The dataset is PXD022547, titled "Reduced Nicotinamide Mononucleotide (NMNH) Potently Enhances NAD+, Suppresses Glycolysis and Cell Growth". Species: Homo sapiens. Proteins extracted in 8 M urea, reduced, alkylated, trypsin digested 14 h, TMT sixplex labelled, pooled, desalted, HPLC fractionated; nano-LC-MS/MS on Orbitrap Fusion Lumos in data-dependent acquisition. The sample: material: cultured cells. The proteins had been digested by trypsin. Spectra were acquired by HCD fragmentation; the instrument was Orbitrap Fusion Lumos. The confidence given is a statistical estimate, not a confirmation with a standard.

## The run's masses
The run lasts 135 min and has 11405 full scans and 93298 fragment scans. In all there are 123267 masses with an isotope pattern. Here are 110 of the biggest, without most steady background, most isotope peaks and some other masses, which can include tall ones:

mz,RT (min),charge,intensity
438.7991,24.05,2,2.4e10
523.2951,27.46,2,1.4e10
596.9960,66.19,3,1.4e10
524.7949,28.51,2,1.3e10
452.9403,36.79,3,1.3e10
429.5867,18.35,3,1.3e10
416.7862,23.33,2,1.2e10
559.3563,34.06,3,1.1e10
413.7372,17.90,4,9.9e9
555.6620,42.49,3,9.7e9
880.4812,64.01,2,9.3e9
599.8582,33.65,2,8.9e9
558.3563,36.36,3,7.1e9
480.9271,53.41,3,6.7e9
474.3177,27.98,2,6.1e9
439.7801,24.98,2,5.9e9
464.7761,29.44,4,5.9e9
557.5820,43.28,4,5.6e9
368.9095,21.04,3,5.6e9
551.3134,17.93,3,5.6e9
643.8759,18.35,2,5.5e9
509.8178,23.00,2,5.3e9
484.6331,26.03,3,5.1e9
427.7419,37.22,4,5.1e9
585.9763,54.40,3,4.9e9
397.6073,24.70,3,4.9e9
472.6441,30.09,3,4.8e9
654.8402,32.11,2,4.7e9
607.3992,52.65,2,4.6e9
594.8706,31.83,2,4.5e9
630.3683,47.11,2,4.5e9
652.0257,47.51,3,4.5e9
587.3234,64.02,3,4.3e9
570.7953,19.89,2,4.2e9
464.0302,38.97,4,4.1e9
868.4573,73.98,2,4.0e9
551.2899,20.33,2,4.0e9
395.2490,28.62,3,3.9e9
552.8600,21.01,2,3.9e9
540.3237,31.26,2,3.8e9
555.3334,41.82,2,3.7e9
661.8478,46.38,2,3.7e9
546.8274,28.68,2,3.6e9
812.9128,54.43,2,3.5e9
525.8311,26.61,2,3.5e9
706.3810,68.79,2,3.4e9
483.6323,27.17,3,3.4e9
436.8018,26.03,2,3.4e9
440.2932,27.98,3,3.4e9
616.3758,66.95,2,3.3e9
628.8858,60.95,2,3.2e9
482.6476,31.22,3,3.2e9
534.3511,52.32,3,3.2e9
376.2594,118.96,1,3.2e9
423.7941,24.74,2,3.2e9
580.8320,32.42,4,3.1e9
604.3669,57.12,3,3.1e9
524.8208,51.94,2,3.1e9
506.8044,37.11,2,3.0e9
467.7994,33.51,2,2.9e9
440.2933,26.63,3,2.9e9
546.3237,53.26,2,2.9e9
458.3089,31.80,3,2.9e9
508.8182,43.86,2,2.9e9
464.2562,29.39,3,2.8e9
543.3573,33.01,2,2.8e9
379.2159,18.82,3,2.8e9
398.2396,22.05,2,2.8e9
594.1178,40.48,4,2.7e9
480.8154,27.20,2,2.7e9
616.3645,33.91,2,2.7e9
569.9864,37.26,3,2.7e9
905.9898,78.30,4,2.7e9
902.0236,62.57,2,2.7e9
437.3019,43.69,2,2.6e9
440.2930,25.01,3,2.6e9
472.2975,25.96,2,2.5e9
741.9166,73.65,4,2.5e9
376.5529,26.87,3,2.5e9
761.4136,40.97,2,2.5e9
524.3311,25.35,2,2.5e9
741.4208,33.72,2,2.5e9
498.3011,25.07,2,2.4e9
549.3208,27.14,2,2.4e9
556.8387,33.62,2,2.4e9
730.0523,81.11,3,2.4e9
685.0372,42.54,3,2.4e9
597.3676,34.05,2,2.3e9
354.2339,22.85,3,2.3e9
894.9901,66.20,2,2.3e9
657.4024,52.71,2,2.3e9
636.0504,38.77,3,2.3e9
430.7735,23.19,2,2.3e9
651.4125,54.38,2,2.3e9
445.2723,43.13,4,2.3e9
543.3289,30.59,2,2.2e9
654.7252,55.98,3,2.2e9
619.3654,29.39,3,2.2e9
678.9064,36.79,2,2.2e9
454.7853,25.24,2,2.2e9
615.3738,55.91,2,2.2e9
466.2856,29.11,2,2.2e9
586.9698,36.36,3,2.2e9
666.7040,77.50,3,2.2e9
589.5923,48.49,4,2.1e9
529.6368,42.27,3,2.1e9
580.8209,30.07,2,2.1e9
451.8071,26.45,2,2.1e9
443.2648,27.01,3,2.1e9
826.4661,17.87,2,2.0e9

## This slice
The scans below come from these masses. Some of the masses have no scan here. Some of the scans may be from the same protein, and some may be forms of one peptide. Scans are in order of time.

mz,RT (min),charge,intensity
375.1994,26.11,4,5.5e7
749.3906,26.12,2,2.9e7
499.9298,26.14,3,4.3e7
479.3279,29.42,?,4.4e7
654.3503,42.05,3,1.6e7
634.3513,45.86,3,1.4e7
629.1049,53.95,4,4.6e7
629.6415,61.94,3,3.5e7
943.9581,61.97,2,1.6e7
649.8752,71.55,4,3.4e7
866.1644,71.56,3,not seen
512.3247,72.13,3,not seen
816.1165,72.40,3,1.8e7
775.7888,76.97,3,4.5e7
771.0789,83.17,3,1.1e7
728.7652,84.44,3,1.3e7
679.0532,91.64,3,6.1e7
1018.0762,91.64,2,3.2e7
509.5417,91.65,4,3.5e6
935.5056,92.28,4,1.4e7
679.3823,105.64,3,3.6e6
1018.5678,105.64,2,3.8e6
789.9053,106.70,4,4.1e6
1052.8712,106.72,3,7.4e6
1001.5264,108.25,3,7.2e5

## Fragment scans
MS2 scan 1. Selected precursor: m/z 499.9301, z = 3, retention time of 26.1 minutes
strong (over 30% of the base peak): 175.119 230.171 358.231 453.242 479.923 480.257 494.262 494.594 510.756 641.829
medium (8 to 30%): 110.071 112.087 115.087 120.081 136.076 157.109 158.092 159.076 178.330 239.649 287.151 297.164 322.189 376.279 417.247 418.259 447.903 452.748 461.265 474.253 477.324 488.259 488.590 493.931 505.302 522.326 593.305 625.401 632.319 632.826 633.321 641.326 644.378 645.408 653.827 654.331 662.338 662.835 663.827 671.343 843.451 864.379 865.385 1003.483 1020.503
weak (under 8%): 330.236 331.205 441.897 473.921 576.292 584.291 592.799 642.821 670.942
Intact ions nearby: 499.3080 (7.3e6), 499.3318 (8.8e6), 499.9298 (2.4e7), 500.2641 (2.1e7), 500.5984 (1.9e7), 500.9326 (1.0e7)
Rank 1: [+229.1629]-QFREDDFRR, high
Source protein: Serine hydroxymethyltransferase, mitochondrial (SHMT2, P34897)
Interpreted peaks: Imm-R-17 = 112.087, Imm-F = 120.081, y1-18 = 157.109, y1-17 = 158.092, y1 = 175.119, cleaved tag = 230.171, y3^2+ = 239.649, y4^2+ = 297.164, a1 = 330.236, b3^2+ = 331.205, b1 = 358.231, b5^2+ = 453.242, y3-17 = 461.265, precursor-18^3+ = 493.931, precursor-17^3+ = 494.262, precursor-17^3+ isotope = 494.594, b2 = 505.302, b6^2+ = 510.756, y4-17 = 576.292, b7^2+ = 584.291, b3-17 = 644.378, b8-17^2+ = 653.827, b8-17^2+ isotope = 654.331, b8^2+ = 662.338, b6-17 = 1003.483, b6 = 1020.503

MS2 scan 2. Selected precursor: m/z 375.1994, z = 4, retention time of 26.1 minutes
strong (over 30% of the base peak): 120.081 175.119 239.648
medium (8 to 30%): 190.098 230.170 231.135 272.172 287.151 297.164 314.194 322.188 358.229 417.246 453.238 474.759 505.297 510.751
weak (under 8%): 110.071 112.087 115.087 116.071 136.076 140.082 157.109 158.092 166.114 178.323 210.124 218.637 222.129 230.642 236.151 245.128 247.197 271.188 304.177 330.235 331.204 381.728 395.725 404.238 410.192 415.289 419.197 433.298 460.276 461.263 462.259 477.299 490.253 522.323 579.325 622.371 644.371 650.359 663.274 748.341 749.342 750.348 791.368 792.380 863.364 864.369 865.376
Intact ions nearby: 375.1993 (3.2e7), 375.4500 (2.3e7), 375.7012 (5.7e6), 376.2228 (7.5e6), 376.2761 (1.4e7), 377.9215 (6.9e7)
The same neutral mass as scan 1, in a different charge state and at about the same time. Shared peaks include scan 1's b1, b2, b3^2+, b5^2+, b6^2+, y1, y3^2+ and y4^2+.
Rank 1: [+229.1629]-QFREDDFRR, high
Source protein: Serine hydroxymethyltransferase, mitochondrial (SHMT2, P34897)
Interpreted peaks: Imm-R-17 = 112.087, Imm-F = 120.081, y1-18 = 157.109, y1-17 = 158.092, y2^2+ = 166.114, y1 = 175.119, cleaved tag = 230.170, y3-17^2+ = 231.135, y3^2+ = 239.648, y4^2+ = 297.164, int. FR = 304.177, y2-17 = 314.194, a1 = 330.235, b3^2+ = 331.204, b1 = 358.229, b4^2+ = 395.725, y6-18^2+ = 410.192, y6^2+ = 419.197, b5^2+ = 453.238, y3-18 = 460.276, y3-17 = 461.263, a2 = 477.299, b2 = 505.297, b6^2+ = 510.751, b3-17 = 644.371

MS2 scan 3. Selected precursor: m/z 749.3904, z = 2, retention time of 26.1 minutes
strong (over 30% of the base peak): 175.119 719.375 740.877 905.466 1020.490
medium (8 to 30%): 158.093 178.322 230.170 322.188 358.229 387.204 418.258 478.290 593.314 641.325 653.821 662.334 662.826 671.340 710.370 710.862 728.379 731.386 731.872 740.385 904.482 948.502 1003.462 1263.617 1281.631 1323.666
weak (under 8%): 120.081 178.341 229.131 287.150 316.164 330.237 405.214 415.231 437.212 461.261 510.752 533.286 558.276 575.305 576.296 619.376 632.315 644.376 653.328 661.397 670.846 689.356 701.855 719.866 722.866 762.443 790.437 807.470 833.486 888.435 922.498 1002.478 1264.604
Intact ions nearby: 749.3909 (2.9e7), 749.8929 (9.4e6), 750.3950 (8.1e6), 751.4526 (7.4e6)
The same neutral mass as scan 1, at another charge and at about the same time. Recurring here: that scan's b1, b6, b6^2+, b8^2+ and y1.
Rank 1: [+229.1629]-QFREDDFRR, high
Source protein: Serine hydroxymethyltransferase, mitochondrial (SHMT2, P34897)
Interpreted peaks: Imm-F = 120.081, y1-17 = 158.093, y1 = 175.119, cleaved tag = 230.170, a1 = 330.237, b1 = 358.229, b4-17^2+ = 387.204, y3-17 = 461.261, y3 = 478.290, b6^2+ = 510.752, y4-18 = 575.305, y4-17 = 576.296, y4 = 593.314, b3-17 = 644.376, b8-18^2+ = 653.328, b8-17^2+ = 653.821, b3 = 661.397, b8^2+ = 662.334, precursor-18^2+ = 740.385, precursor-17^2+ = 740.877, a4 = 762.443, b4 = 790.437, b5-17 = 888.435, b5 = 905.466, b6-18 = 1002.478, b6-17 = 1003.462, b6 = 1020.490, b8 = 1323.666

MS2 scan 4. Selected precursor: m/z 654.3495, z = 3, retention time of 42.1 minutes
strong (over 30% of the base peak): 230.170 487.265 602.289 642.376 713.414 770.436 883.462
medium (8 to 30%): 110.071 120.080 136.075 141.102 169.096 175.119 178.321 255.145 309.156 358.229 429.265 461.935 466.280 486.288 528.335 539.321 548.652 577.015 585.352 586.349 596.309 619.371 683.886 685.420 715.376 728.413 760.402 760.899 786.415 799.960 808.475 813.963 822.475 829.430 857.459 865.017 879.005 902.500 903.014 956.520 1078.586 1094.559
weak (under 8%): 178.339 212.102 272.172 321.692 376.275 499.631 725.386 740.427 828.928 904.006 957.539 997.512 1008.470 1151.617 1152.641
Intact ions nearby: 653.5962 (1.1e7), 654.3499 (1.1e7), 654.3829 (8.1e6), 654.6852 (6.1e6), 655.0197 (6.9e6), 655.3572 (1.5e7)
Rank 1: [+229.1629]-QAVGGAGPPNPAIN[+0.9840]GSAPR, high
Source protein: SHC-transforming protein 1 (SHC1, P29353)
Interpreted peaks: int. PA-28 = 141.102, int. PA = 169.096, y1 = 175.119, int. PN = 212.102, cleaved tag = 230.170, y2-17 = 255.145, y2 = 272.172, int. PPN = 309.156, b1 = 358.229, b2 = 429.265, y5 = 487.265, b3 = 528.335, b4 = 585.352, y12^2+ = 596.309, y6 = 602.289, b5 = 642.376, a6 = 685.420, b6 = 713.414, y7 = 715.376, b7 = 770.436, y8 = 786.415, y9 = 883.462, y10 = 997.512, b10 = 1078.586, y11 = 1094.559

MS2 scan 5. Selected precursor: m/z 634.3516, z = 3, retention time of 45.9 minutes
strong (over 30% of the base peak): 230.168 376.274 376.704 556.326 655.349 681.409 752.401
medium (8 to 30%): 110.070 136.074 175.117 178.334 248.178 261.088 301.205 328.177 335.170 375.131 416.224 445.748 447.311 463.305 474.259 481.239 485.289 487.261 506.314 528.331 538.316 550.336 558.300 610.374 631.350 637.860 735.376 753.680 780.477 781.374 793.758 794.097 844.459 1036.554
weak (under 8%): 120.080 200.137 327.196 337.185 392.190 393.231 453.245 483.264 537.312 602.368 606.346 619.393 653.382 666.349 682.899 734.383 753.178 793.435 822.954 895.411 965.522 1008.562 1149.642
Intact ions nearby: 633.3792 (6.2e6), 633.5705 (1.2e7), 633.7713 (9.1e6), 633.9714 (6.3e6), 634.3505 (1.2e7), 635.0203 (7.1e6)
Rank 1: [+229.1629]-APSAPPGTGALPPAAPSGR, high
Source protein: Probable E3 ubiquitin-protein ligase IRF2BPL (IRF2BPL, Q9H1B7)
Interpreted peaks: y1 = 175.117, cleaved tag = 230.168, b1 = 301.205, y7^2+ = 328.177, int. PPAA = 337.185, y8^2+ = 376.704, y4 = 416.224, int. PPGTGA = 481.239, b3 = 485.289, y5 = 487.261, a4 = 528.331, b4-18 = 538.316, b4 = 556.326, y6 = 558.300, b5 = 653.382, y7 = 655.349, y8-18 = 734.383, y8-17 = 735.376, y8 = 752.401, b9 = 965.522, a10 = 1008.562, b10 = 1036.554, b11 = 1149.642

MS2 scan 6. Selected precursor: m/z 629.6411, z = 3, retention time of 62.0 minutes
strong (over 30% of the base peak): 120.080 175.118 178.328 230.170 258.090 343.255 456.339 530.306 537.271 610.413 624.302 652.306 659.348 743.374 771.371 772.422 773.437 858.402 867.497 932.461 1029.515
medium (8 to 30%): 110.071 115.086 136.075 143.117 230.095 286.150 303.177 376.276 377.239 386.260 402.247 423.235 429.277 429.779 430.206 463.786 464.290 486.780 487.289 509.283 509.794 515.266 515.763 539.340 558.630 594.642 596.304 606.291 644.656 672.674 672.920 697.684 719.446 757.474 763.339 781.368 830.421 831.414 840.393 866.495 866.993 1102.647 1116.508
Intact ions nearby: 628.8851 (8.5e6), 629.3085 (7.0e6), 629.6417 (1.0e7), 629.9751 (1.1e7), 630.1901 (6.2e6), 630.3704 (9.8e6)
Rank 1: [+229.1629]-FC[+57.0215]SFSPC[+57.0215]IEQVQR, high
Source protein: tRNA (adenine(58)-N(1))-methyltransferase catalytic subunit TRMT61A (TRMT61A, Q96FX7)
Interpreted peaks: Imm-F = 120.080, y1 = 175.118, int. PC[+57.0215]-28 = 230.095, cleaved tag = 230.170, int. PC[+57.0215] = 258.090, y2-17 = 286.150, y2 = 303.177, b1 = 377.239, y3 = 402.247, y8^2+ = 515.266, y4 = 530.306, b2 = 537.271, a3 = 596.304, b3-18 = 606.291, b3 = 624.302, y5 = 659.348, a4 = 743.374, b4 = 771.371, b5-18 = 840.393, b5 = 858.402, y7 = 932.461, y8 = 1029.515

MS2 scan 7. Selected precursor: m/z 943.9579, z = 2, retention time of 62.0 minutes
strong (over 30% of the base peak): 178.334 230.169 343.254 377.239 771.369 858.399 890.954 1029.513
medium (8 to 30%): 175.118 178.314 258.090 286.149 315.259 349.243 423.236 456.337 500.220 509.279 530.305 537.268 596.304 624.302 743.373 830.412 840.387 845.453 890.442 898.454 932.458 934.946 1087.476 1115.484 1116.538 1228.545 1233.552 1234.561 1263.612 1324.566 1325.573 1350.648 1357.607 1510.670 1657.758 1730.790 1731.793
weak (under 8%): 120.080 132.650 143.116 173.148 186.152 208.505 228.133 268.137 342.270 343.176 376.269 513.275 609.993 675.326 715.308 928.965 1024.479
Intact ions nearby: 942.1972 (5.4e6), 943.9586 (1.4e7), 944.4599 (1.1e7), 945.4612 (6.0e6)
The same neutral mass as scan 6, in a different charge state and at about the same time. Shared peaks include that scan's b2, b3, b4, b5, y1, y4, y7 and y8.
Rank 1: [+229.1629]-FC[+57.0215]SFSPC[+57.0215]IEQVQR, high
Source protein: tRNA (adenine(58)-N(1))-methyltransferase catalytic subunit TRMT61A (TRMT61A, Q96FX7)
Interpreted peaks: Imm-F = 120.080, y1 = 175.118, int. QV = 228.133, cleaved tag = 230.169, int. PC[+57.0215] = 258.090, y2-17 = 286.149, a1 = 349.243, b1 = 377.239, int. PC[+57.0215]IE = 500.220, a2 = 509.279, y4-17 = 513.275, y4 = 530.305, b2 = 537.268, a3 = 596.304, b3 = 624.302, a4 = 743.373, b4 = 771.369, b5-18 = 840.387, b5 = 858.399, y7 = 932.458, precursor-18^2+ = 934.946, y8 = 1029.513, b7 = 1115.484, y9 = 1116.538, y10 = 1263.612, y11 = 1350.648, b9 = 1357.607, y12 = 1510.670

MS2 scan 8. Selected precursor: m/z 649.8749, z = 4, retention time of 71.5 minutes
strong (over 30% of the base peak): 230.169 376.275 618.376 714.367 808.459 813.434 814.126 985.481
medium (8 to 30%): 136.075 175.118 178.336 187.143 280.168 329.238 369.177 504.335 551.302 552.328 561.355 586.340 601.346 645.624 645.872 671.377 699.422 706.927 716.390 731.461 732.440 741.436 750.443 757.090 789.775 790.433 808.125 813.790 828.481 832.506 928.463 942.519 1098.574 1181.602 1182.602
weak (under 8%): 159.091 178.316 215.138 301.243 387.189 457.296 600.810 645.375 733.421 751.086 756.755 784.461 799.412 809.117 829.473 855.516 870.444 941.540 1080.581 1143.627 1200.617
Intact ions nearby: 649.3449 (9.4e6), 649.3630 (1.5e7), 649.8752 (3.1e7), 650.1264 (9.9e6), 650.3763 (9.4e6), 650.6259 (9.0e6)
Rank 1: [+229.1629]-VQELQDK[+229.1629]LSPLAQELRDR, high
Source protein: Apolipoprotein A-I (APOA1, P15497, Bos taurus), a common contaminant
Interpreted peaks: y1 = 175.118, cleaved tag = 230.169, y4^2+ = 280.168, a1 = 301.243, b1 = 329.238, b2 = 457.296, y12^3+ = 552.328, b3 = 586.340, int. QDK[+229.1629] = 601.346, precursor-18^4+ = 645.375, precursor-17^4+ = 645.624, precursor-17^4+ isotope = 645.872, b4 = 699.422, b8^2+ = 706.927, b9-18^2+ = 741.436, b9^2+ = 750.443, y17^3+ = 756.755, y17^3+ isotope = 757.090, b17^3+ = 808.125, b17^3+ isotope = 808.459, b11^2+ = 855.516, y7-17 = 870.444, y9-17 = 1080.581

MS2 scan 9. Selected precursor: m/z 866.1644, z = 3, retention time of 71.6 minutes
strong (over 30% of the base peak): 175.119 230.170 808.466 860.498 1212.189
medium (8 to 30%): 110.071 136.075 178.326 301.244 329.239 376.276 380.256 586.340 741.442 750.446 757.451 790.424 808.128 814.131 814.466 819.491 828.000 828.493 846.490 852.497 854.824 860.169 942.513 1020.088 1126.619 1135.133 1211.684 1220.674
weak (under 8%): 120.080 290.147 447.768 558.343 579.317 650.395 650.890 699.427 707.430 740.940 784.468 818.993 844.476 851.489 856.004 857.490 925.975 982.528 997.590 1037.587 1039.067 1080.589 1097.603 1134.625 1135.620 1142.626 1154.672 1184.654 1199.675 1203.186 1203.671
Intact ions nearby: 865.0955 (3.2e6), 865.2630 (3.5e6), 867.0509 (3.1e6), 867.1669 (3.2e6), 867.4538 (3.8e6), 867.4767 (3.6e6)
The same neutral mass as scan 8, in a different charge state and at about the same time. Shared peaks include that scan's b1, b3, b4, b9^2+ and y1.
Rank 1: [+229.1629]-VQELQDK[+229.1629]LSPLAQELRDR, high
Source protein: Apolipoprotein A-I (APOA1, P15497, Bos taurus), a common contaminant
Interpreted peaks: y1 = 175.119, cleaved tag = 230.170, y2 = 290.147, a1 = 301.244, b1 = 329.239, a3 = 558.343, b3 = 586.340, b7^2+ = 650.395, b4 = 699.427, b9-18^2+ = 741.442, b9^2+ = 750.446, y12-18^2+ = 818.993, y12-17^2+ = 819.491, y12^2+ = 828.000, precursor-18^3+ = 860.169, precursor-17^3+ = 860.498, b6 = 942.513, y8-18 = 982.528, y9-17 = 1080.589, y9 = 1097.603, y17^2+ = 1134.625, y17^2+ isotope = 1135.133, y10 = 1184.654, b17-17^2+ = 1203.186, b17^2+ = 1211.684, b17^2+ isotope = 1212.189

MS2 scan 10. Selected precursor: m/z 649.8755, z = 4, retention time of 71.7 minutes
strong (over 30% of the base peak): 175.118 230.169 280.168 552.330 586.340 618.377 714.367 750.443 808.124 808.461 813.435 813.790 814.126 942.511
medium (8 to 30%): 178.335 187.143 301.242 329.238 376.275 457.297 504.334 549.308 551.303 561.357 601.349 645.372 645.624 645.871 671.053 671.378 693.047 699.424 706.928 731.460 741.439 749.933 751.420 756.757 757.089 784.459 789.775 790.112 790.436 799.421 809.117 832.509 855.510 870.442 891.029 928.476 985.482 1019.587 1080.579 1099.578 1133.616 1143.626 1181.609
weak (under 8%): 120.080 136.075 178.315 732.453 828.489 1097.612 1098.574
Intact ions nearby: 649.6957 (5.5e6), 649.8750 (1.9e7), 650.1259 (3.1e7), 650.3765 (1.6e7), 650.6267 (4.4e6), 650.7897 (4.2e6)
The same neutral mass as scan 9, at another charge and at about the same time. Shared peaks include scan 9's b1, b3, b4, b6, b9^2+, y1 and y9.
Rank 1: [+229.1629]-VQELQDK[+229.1629]LSPLAQELRDR, high
Source protein: Apolipoprotein A-I (APOA1, P15497, Bos taurus), a common contaminant
Interpreted peaks: y1 = 175.118, cleaved tag = 230.169, y4^2+ = 280.168, a1 = 301.242, b1 = 329.238, b2 = 457.297, y9^2+ = 549.308, y12^3+ = 552.330, b3 = 586.340, int. QDK[+229.1629] = 601.349, precursor-18^4+ = 645.372, precursor-17^4+ = 645.624, precursor-17^4+ isotope = 645.871, y15^3+ = 671.053, b4 = 699.424, b8^2+ = 706.928, b9-18^2+ = 741.439, b9^2+ = 750.443, y17^3+ = 756.757, y17^3+ isotope = 757.089, b17^3+ = 808.124, b17^3+ isotope = 808.461, b11^2+ = 855.510, y7-17 = 870.442, b12^2+ = 891.029, b6 = 942.511, b14^2+ = 1019.587, y9-17 = 1080.579, y9 = 1097.612

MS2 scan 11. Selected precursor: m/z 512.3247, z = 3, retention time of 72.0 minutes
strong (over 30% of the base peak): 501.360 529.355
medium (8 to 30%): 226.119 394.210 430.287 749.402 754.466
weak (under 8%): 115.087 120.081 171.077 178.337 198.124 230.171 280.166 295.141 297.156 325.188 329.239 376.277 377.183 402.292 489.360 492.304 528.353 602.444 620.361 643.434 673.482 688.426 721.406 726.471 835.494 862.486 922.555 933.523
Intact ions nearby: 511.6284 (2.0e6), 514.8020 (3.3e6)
Rank 1: [+229.1629]-VYQEIAILK[+229.1629], fairly high
Source protein: Calcium/calmodulin-dependent protein kinase kinase 1 (CAMKK1, Q8N5S9) (or a close relative)
Interpreted peaks: cleaved tag = 230.171, b1 = 329.239, y1 = 376.277, y2 = 489.360, b2 = 492.304, y3 = 602.444, b3 = 620.361, y4 = 673.482, a4 = 721.406, b4 = 749.402, b5 = 862.486, b6 = 933.523

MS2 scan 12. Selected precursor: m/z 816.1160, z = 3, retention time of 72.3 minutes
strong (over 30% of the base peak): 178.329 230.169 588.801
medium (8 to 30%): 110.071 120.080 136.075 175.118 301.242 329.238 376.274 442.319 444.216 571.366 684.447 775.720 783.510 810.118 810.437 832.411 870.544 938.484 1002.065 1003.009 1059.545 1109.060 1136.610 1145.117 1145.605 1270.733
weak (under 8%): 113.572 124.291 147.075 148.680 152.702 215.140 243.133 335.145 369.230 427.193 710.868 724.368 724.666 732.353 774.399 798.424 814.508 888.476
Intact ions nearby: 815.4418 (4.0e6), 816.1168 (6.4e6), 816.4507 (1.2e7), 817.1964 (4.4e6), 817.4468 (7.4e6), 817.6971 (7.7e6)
Rank 1: [+229.1629]-VLELVSITAN[+0.9840]K[+229.1629]NTC[+57.0215]PGDR, high
Source protein: Serine hydroxymethyltransferase, mitochondrial (SHMT2, P34897)
Interpreted peaks: y1 = 175.118, int. IT = 215.140, cleaved tag = 230.169, int. LE = 243.133, a1 = 301.242, b1 = 329.238, y4-17 = 427.193, b2 = 442.319, y4 = 444.216, b3 = 571.366, y8^2+ = 588.801, b4 = 684.447, y11^2+ = 732.353, b5 = 783.510, precursor-18^3+ = 810.118, precursor-17^3+ = 810.437, b11^2+ = 814.508, y13^2+ = 832.411, b6 = 870.544, y15^2+ = 938.484, b14^2+ = 1002.065, y16^2+ = 1003.009, y17^2+ = 1059.545, b17^2+ = 1136.610, b10 = 1270.733

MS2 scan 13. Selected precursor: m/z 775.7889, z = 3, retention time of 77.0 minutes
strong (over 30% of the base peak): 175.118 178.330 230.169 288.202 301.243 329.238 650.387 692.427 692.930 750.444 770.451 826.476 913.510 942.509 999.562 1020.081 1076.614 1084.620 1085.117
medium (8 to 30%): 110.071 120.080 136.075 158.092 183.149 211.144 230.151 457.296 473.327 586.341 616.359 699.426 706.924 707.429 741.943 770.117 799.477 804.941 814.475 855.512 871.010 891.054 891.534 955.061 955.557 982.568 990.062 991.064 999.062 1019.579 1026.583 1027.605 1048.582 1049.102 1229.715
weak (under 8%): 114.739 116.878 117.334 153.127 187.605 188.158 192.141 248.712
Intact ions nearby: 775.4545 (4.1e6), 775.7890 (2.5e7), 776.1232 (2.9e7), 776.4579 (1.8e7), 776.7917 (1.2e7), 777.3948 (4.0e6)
Against scan 8, the neutral mass is about 271.13 Da lighter. Recurring here: scan 8's b1, b2, b3, b4, b8^2+, b9^2+, b11^2+ and y1.
Rank 1: [+229.1629]-VQELQDK[+229.1629]LSPLAQELR, high
Source protein: Apolipoprotein A-I (APOA1, P15497, Bos taurus), a common contaminant
Interpreted peaks: y1-17 = 158.092, y1 = 175.118, int. PL-28 = 183.149, int. PL = 211.144, cleaved tag = 230.169, y2 = 288.202, a1 = 301.243, b1 = 329.238, b2 = 457.296, b3 = 586.341, b7^2+ = 650.387, y10^2+ = 692.427, y10^2+ isotope = 692.930, b4 = 699.426, b8^2+ = 706.924, b8^2+ isotope = 707.429, b9^2+ = 750.444, precursor-17^3+ = 770.117, precursor-17^3+ isotope = 770.451, y7 = 826.476, b11^2+ = 855.512, y8 = 913.510, b6 = 942.509, b13^2+ = 955.061, b13^2+ isotope = 955.557, y15-18^2+ = 990.062, y15^2+ = 999.062, y15^2+ isotope = 999.562, b14^2+ = 1019.579, b14^2+ isotope = 1020.081, y9 = 1026.583

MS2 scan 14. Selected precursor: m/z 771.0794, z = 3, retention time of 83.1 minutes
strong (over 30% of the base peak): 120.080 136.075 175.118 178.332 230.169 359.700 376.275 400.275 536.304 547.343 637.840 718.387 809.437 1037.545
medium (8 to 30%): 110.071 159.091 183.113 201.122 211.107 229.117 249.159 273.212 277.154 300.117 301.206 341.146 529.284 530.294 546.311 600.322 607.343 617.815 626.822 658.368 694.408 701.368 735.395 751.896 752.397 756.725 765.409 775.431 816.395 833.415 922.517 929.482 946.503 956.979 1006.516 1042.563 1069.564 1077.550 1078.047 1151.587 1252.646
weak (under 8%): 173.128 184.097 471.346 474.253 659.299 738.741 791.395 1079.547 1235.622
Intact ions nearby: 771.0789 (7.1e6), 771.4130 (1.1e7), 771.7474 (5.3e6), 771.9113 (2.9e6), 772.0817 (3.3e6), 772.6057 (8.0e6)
Rank 1: [+229.1629]-AVFFDLDNTLIDTAGASRR, high
Source protein: N-acylneuraminate-9-phosphatase (NANP, Q8TBE9)
Interpreted peaks: Imm-F = 120.080, y1 = 175.118, int. DL-28 = 201.122, int. DL = 229.117, cleaved tag = 230.169, a1 = 273.212, b1 = 301.206, y7^2+ = 359.700, b2 = 400.275, y5-17 = 529.284, y10^2+ = 530.294, y5 = 546.311, b3 = 547.343, y6-17 = 600.322, y12^2+ = 637.840, b4 = 694.408, y7-17 = 701.368, y7 = 718.387, y14^2+ = 751.896, y14^2+ isotope = 752.397, precursor-17^3+ = 765.409, b5 = 809.437, y8-17 = 816.395, y8 = 833.415, b6 = 922.517, y9-17 = 929.482, y9 = 946.503, b7 = 1037.545, y10-17 = 1042.563, b8 = 1151.587, b9-17 = 1235.622, b9 = 1252.646

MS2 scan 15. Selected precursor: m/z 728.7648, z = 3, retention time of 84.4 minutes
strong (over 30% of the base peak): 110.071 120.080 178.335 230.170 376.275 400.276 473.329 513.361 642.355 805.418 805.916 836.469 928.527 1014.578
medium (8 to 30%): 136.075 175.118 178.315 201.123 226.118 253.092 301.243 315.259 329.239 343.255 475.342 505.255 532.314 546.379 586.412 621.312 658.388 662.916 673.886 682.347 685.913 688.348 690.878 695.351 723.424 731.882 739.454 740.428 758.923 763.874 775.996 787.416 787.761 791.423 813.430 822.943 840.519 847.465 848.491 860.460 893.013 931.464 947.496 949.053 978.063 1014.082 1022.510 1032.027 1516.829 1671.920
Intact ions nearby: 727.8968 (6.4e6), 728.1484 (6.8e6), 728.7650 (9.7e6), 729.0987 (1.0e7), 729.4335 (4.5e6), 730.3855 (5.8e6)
Rank 1: [+229.1629]-VAIPEVK[+229.1629]EIIEGC[+57.0215]IR, high
Source protein: Serine/threonine-protein kinase WNK1 (WNK1, Q9H4A3)
Interpreted peaks: y1 = 175.118, cleaved tag = 230.170, a1 = 301.243, b1 = 329.239, b2 = 400.276, y4 = 505.255, b3 = 513.361, b8^2+ = 662.916, y9^2+ = 673.886, y10^2+ = 723.424, b5 = 739.454, b10^2+ = 775.996, y12^2+ = 836.469, b11^2+ = 840.519, y7 = 860.460, y13^2+ = 893.013, y14^2+ = 928.527, b13^2+ = 949.053, y12 = 1671.920

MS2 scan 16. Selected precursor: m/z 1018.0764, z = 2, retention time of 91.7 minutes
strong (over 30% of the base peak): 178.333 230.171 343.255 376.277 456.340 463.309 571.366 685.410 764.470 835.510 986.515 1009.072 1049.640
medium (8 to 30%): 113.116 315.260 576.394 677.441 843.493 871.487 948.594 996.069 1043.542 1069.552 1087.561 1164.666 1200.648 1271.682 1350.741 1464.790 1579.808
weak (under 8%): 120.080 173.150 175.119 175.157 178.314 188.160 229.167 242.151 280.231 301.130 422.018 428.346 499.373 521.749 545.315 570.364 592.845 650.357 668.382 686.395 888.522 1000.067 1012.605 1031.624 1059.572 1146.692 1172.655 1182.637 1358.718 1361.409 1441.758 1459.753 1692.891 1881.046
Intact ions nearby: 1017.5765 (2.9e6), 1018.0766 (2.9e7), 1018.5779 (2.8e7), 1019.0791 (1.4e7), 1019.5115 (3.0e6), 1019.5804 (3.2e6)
Rank 1: [+229.1629]-LLDNWDTLASTLSK[+229.1629], high
Source protein: Apolipoprotein A-I (APOA1, P15497, Bos taurus), a common contaminant
Interpreted peaks: cleaved tag = 230.171, int. NW = 301.130, a1 = 315.260, b1 = 343.255, y1 = 376.277, a2 = 428.346, b2 = 456.340, y2 = 463.309, b3 = 571.366, y3 = 576.394, b4-17 = 668.382, y4 = 677.441, b4 = 685.410, y5 = 764.470, y6 = 835.510, a5 = 843.493, b5 = 871.487, y7 = 948.594, b6 = 986.515, precursor-18^2+ = 1009.072, y8-18 = 1031.624, y8 = 1049.640, a7 = 1059.572, b7-18 = 1069.552, b7 = 1087.561, y9 = 1164.666, a8 = 1172.655, b8-18 = 1182.637, b8 = 1200.648, b9 = 1271.682, y10 = 1350.741, b10 = 1358.718, b11-18 = 1441.758, b11 = 1459.753, y11 = 1464.790, y12 = 1579.808, y13 = 1692.891

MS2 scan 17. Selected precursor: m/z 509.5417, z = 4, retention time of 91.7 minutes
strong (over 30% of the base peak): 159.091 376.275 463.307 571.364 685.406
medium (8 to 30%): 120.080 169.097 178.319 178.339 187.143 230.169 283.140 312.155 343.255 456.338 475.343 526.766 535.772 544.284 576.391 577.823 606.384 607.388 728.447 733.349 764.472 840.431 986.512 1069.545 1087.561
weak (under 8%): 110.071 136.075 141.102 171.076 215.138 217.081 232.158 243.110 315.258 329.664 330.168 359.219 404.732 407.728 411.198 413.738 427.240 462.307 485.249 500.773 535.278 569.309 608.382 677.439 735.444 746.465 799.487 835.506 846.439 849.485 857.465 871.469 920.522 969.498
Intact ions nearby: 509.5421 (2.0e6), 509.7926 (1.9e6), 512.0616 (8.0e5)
Same neutral mass as scan 16, at another charge and at about the same time. Shared peaks include scan 16's b6, b7, y1, y2, y3, y4, y5 and y6.
Rank 1: [+229.1629]-LLDNWDTLASTLSK[+229.1629], high
Source protein: Apolipoprotein A-I (APOA1, P15497, Bos taurus), a common contaminant
Interpreted peaks: Imm-W = 159.091, int. TL-28 = 187.143, int. TL = 215.138, int. DT = 217.081, cleaved tag = 230.169, y2^2+ = 232.158, int. DTL-18 = 312.155, a1 = 315.258, int. DTL = 330.168, b1 = 343.255, y1 = 376.275, b2 = 456.338, y2 = 463.307, b3 = 571.364, y3 = 576.391, y4 = 677.439, b4 = 685.406, y5-18 = 746.465, y5 = 764.472, y6 = 835.506, b6 = 986.512, b7-18 = 1069.545, b7 = 1087.561

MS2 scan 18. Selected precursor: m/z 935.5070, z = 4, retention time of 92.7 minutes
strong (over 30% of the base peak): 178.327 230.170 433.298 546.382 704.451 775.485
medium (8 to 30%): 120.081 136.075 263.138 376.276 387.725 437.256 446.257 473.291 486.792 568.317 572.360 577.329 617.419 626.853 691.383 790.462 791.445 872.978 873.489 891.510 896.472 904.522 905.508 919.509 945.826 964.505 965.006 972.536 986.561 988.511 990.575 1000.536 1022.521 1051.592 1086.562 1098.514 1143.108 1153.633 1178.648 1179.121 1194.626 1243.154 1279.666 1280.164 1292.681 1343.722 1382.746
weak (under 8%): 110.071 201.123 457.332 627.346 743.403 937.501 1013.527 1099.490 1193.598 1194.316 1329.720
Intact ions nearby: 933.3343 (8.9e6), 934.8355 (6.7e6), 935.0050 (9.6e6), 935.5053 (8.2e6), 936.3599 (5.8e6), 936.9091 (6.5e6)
Rank 1: [+229.1629]-DFATVYVEAIK[+229.1629]DSGRDYVAQFEASALGK[+229.1629] with an M+1 precursor, fairly high
Source protein: Apolipoprotein A-I (APOA1, P15497, Bos taurus), a common contaminant
Interpreted peaks: Imm-F = 120.081, Imm-Y = 136.075, cleaved tag = 230.170, y1 = 376.276, y2 = 433.298, y3 = 546.382, y4 = 617.419, y5 = 704.451, y6 = 775.485, b20^3+ = 896.472, y7 = 904.522, y16^2+ = 964.505, y16^2+ isotope = 965.006, b22^3+ = 988.511, y8 = 1051.592, b19^2+ = 1280.164

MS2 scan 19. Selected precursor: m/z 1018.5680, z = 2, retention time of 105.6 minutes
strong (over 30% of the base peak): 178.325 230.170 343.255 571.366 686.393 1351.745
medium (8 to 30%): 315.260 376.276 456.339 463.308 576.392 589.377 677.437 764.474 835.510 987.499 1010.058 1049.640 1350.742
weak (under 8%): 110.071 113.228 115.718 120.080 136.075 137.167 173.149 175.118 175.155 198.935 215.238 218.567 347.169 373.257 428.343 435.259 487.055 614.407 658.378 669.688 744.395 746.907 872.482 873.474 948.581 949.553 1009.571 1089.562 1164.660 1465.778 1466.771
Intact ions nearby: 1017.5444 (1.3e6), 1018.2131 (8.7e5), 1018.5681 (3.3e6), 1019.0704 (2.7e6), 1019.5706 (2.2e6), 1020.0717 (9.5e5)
Against scan 16, this peptide measures about 0.98 Da heavier. The peaks in common include scan 16's y2, y3, y4, y5, y6, y8, y9 and y10. Shifted by that mass: that scan's b4 to 686.393, b6 to 987.499, y11 to 1465.778.
Rank 1: [+229.1629]-LLDN[+0.9840]WDTLASTLSK[+229.1629], high
Source protein: Apolipoprotein A-I (APOA1, P15497, Bos taurus), a common contaminant
Interpreted peaks: cleaved tag = 230.170, a1 = 315.260, b1 = 343.255, y1 = 376.276, a2 = 428.343, b2 = 456.339, y2 = 463.308, b3 = 571.366, y3 = 576.392, y4 = 677.437, b4 = 686.393, y5 = 764.474, y6 = 835.510, b6 = 987.499, precursor-18^2+ = 1009.571, precursor-17^2+ = 1010.058, y8 = 1049.640, y9 = 1164.660, y10 = 1350.742, y10 isotope = 1351.745, y11 = 1465.778, y11 isotope = 1466.771

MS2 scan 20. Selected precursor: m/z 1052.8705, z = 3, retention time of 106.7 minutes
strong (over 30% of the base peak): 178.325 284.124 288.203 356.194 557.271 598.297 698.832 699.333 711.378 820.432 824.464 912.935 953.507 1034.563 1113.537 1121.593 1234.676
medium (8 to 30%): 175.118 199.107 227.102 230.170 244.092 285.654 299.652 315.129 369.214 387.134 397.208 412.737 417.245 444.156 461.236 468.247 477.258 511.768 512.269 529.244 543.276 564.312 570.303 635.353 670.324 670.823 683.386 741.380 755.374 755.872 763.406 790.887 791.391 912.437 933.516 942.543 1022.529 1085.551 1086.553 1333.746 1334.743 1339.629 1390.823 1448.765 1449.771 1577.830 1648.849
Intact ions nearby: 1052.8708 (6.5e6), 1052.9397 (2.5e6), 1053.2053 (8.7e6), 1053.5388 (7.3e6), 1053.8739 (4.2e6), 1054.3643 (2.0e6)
Rank 1: [+229.1629]-AC[+57.0215]HILEC[+57.0215]PEGLAQDVISTIGQAFELR, high
Source protein: SHC-transforming protein 1 (SHC1, P29353)
Interpreted peaks: y1 = 175.118, int. PE-28 = 199.107, int. PE = 227.102, cleaved tag = 230.170, int. QD = 244.092, int. PEG = 284.124, y2 = 288.203, b3^2+ = 299.652, int. AQD = 315.129, b4^2+ = 356.194, int. EC[+57.0215]P = 387.134, int. PEGL = 397.208, b5^2+ = 412.737, y3 = 417.245, int. C[+57.0215]PEG = 444.156, b2 = 461.236, b6-18^2+ = 468.247, b6^2+ = 477.258, b7^2+ = 557.271, y4 = 564.312, a3 = 570.303, b3 = 598.297, y5 = 635.353, b9^2+ = 670.324, b9^2+ isotope = 670.823, a4 = 683.386, b10^2+ = 698.832, b10^2+ isotope = 699.333, b4 = 711.378, b11^2+ = 755.374, b11^2+ isotope = 755.872, y6 = 763.406, b12^2+ = 790.887, b12^2+ isotope = 791.391, y7 = 820.432, b5 = 824.464, b14^2+ = 912.437, b14^2+ isotope = 912.935, y8 = 933.516, b6 = 953.507, y19^2+ = 1022.529, y9 = 1034.563, b7 = 1113.537, y10 = 1121.593, y11 = 1234.676, y12 = 1333.746, y12 isotope = 1334.743, b9 = 1339.629, y13 = 1448.765, y13 isotope = 1449.771

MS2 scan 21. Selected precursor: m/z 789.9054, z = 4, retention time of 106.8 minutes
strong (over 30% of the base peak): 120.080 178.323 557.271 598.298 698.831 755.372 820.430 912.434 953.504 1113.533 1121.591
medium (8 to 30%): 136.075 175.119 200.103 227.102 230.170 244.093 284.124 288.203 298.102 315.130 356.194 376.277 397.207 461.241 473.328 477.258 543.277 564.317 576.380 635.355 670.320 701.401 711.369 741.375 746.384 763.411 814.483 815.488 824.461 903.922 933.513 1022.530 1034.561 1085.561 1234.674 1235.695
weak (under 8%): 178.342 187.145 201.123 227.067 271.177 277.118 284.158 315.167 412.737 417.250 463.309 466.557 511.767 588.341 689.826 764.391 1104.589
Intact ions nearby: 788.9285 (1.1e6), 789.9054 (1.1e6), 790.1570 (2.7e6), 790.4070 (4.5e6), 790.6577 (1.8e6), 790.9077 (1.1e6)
The same neutral mass as scan 20, in a different charge state and at about the same time. Recurring here: that scan's y5, y6, y7, y8, y9, y10, y11 and y19^2+.
Rank 1: [+229.1629]-AC[+57.0215]HILEC[+57.0215]PEGLAQDVISTIGQAFELR, high
Source protein: SHC-transforming protein 1 (SHC1, P29353)
Interpreted peaks: Imm-F = 120.080, y1 = 175.119, int. AQ = 200.103, int. IS = 201.123, int. PE = 227.102, cleaved tag = 230.170, int. QD = 244.093, y2-17 = 271.177, int. FE = 277.118, int. PEG = 284.124, y2 = 288.203, int. AQD = 315.130, b4^2+ = 356.194, int. PEGL = 397.207, b5^2+ = 412.737, y3 = 417.250, b2 = 461.241, b6^2+ = 477.258, b7^2+ = 557.271, y4 = 564.317, b3 = 598.298, y5 = 635.355, b9^2+ = 670.320, b10-18^2+ = 689.826, b10^2+ = 698.831, y6-17 = 746.384, b11^2+ = 755.372, y6 = 763.411, y7 = 820.430, b5 = 824.461, b14-17^2+ = 903.922, b14^2+ = 912.434, y8 = 933.513, b6 = 953.504, y19^2+ = 1022.530, y9 = 1034.561, b7 = 1113.533, y10 = 1121.591, y11 = 1234.674

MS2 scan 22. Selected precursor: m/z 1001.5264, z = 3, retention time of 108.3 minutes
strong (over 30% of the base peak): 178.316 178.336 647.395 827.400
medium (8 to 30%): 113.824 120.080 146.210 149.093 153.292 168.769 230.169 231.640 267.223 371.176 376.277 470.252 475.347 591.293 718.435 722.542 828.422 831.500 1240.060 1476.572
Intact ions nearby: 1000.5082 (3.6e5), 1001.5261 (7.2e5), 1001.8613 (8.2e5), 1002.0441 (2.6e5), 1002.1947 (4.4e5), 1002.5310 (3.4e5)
Rank 1: C[+57.0215]PLVGSNVPWAFMQGEIATILAGDVK[+229.1629], fairly high
Source protein: Interferon regulatory factor 2-binding protein 2 (IRF2BP2, Q7Z5L9) (or a close relative)
Interpreted peaks: Imm-F = 120.080, cleaved tag = 230.169, b3 = 371.176, y1 = 376.277, b4 = 470.252, y2 = 475.347, y4 = 647.395, y5 = 718.435, b8 = 827.400

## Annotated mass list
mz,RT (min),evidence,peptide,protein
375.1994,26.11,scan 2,[+229.1629]-QFREDDFRR,SHMT2
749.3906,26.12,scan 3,[+229.1629]-QFREDDFRR,SHMT2
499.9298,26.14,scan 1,[+229.1629]-QFREDDFRR,SHMT2
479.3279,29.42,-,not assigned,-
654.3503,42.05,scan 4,[+229.1629]-QAVGGAGPPNPAIN[+0.9840]GSAPR,SHC1
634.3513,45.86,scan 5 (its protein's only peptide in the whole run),[+229.1629]-APSAPPGTGALPPAAPSGR,IRF2BPL (rests on one peptide)
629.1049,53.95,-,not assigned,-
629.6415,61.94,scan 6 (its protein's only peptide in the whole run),[+229.1629]-FC[+57.0215]SFSPC[+57.0215]IEQVQR,TRMT61A (rests on one peptide)
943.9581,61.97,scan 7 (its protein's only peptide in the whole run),[+229.1629]-FC[+57.0215]SFSPC[+57.0215]IEQVQR,TRMT61A (rests on one peptide)
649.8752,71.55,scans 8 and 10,[+229.1629]-VQELQDK[+229.1629]LSPLAQELRDR,"APOA1 of Bos taurus, a contaminant"
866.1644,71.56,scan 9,[+229.1629]-VQELQDK[+229.1629]LSPLAQELRDR,"APOA1 of Bos taurus, a contaminant"
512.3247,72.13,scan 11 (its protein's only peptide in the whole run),[+229.1629]-VYQEIAILK[+229.1629],CAMKK1 (or a close relative) (rests on one peptide)
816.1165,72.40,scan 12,[+229.1629]-VLELVSITAN[+0.9840]K[+229.1629]NTC[+57.0215]PGDR,SHMT2
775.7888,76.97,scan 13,[+229.1629]-VQELQDK[+229.1629]LSPLAQELR,"APOA1 of Bos taurus, a contaminant"
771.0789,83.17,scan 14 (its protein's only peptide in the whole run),[+229.1629]-AVFFDLDNTLIDTAGASRR,NANP (rests on one peptide)
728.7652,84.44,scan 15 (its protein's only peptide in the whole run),[+229.1629]-VAIPEVK[+229.1629]EIIEGC[+57.0215]IR,WNK1 (rests on one peptide)
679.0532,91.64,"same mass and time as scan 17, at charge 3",[+229.1629]-LLDNWDTLASTLSK[+229.1629],"APOA1 of Bos taurus, a contaminant"
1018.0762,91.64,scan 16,[+229.1629]-LLDNWDTLASTLSK[+229.1629],"APOA1 of Bos taurus, a contaminant"
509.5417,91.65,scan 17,[+229.1629]-LLDNWDTLASTLSK[+229.1629],"APOA1 of Bos taurus, a contaminant"
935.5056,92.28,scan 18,[+229.1629]-DFATVYVEAIK[+229.1629]DSGRDYVAQFEASALGK[+229.1629] with an M+1 precursor,"APOA1 of Bos taurus, a contaminant"
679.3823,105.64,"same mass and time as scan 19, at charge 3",[+229.1629]-LLDN[+0.9840]WDTLASTLSK[+229.1629],"APOA1 of Bos taurus, a contaminant"
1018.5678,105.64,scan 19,[+229.1629]-LLDN[+0.9840]WDTLASTLSK[+229.1629],"APOA1 of Bos taurus, a contaminant"
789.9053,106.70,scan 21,[+229.1629]-AC[+57.0215]HILEC[+57.0215]PEGLAQDVISTIGQAFELR,SHC1
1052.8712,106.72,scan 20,[+229.1629]-AC[+57.0215]HILEC[+57.0215]PEGLAQDVISTIGQAFELR,SHC1
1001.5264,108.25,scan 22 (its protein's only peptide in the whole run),C[+57.0215]PLVGSNVPWAFMQGEIATILAGDVK[+229.1629],IRF2BP2 (or a close relative) (rests on one peptide)

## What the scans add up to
- Scans 1, 2, 3 and 12: 2 peptides of Serine hydroxymethyltransferase, mitochondrial (SHMT2, P34897). These scans cover residues 399-416 and 435-443 of its 504 residues.
- Scans 4, 20 and 21: 2 peptides of SHC-transforming protein 1 (SHC1, P29353). These scans cover residues 286-311 and 438-456 of its 583 residues.
- Scans 8, 9, 10, 13, 16, 17, 18 and 19: 4 peptides of Apolipoprotein A-I (APOA1, P15497, Bos taurus), a common contaminant. These scans cover residues 36-63, 69-82 and 157-174 of its 265 residues.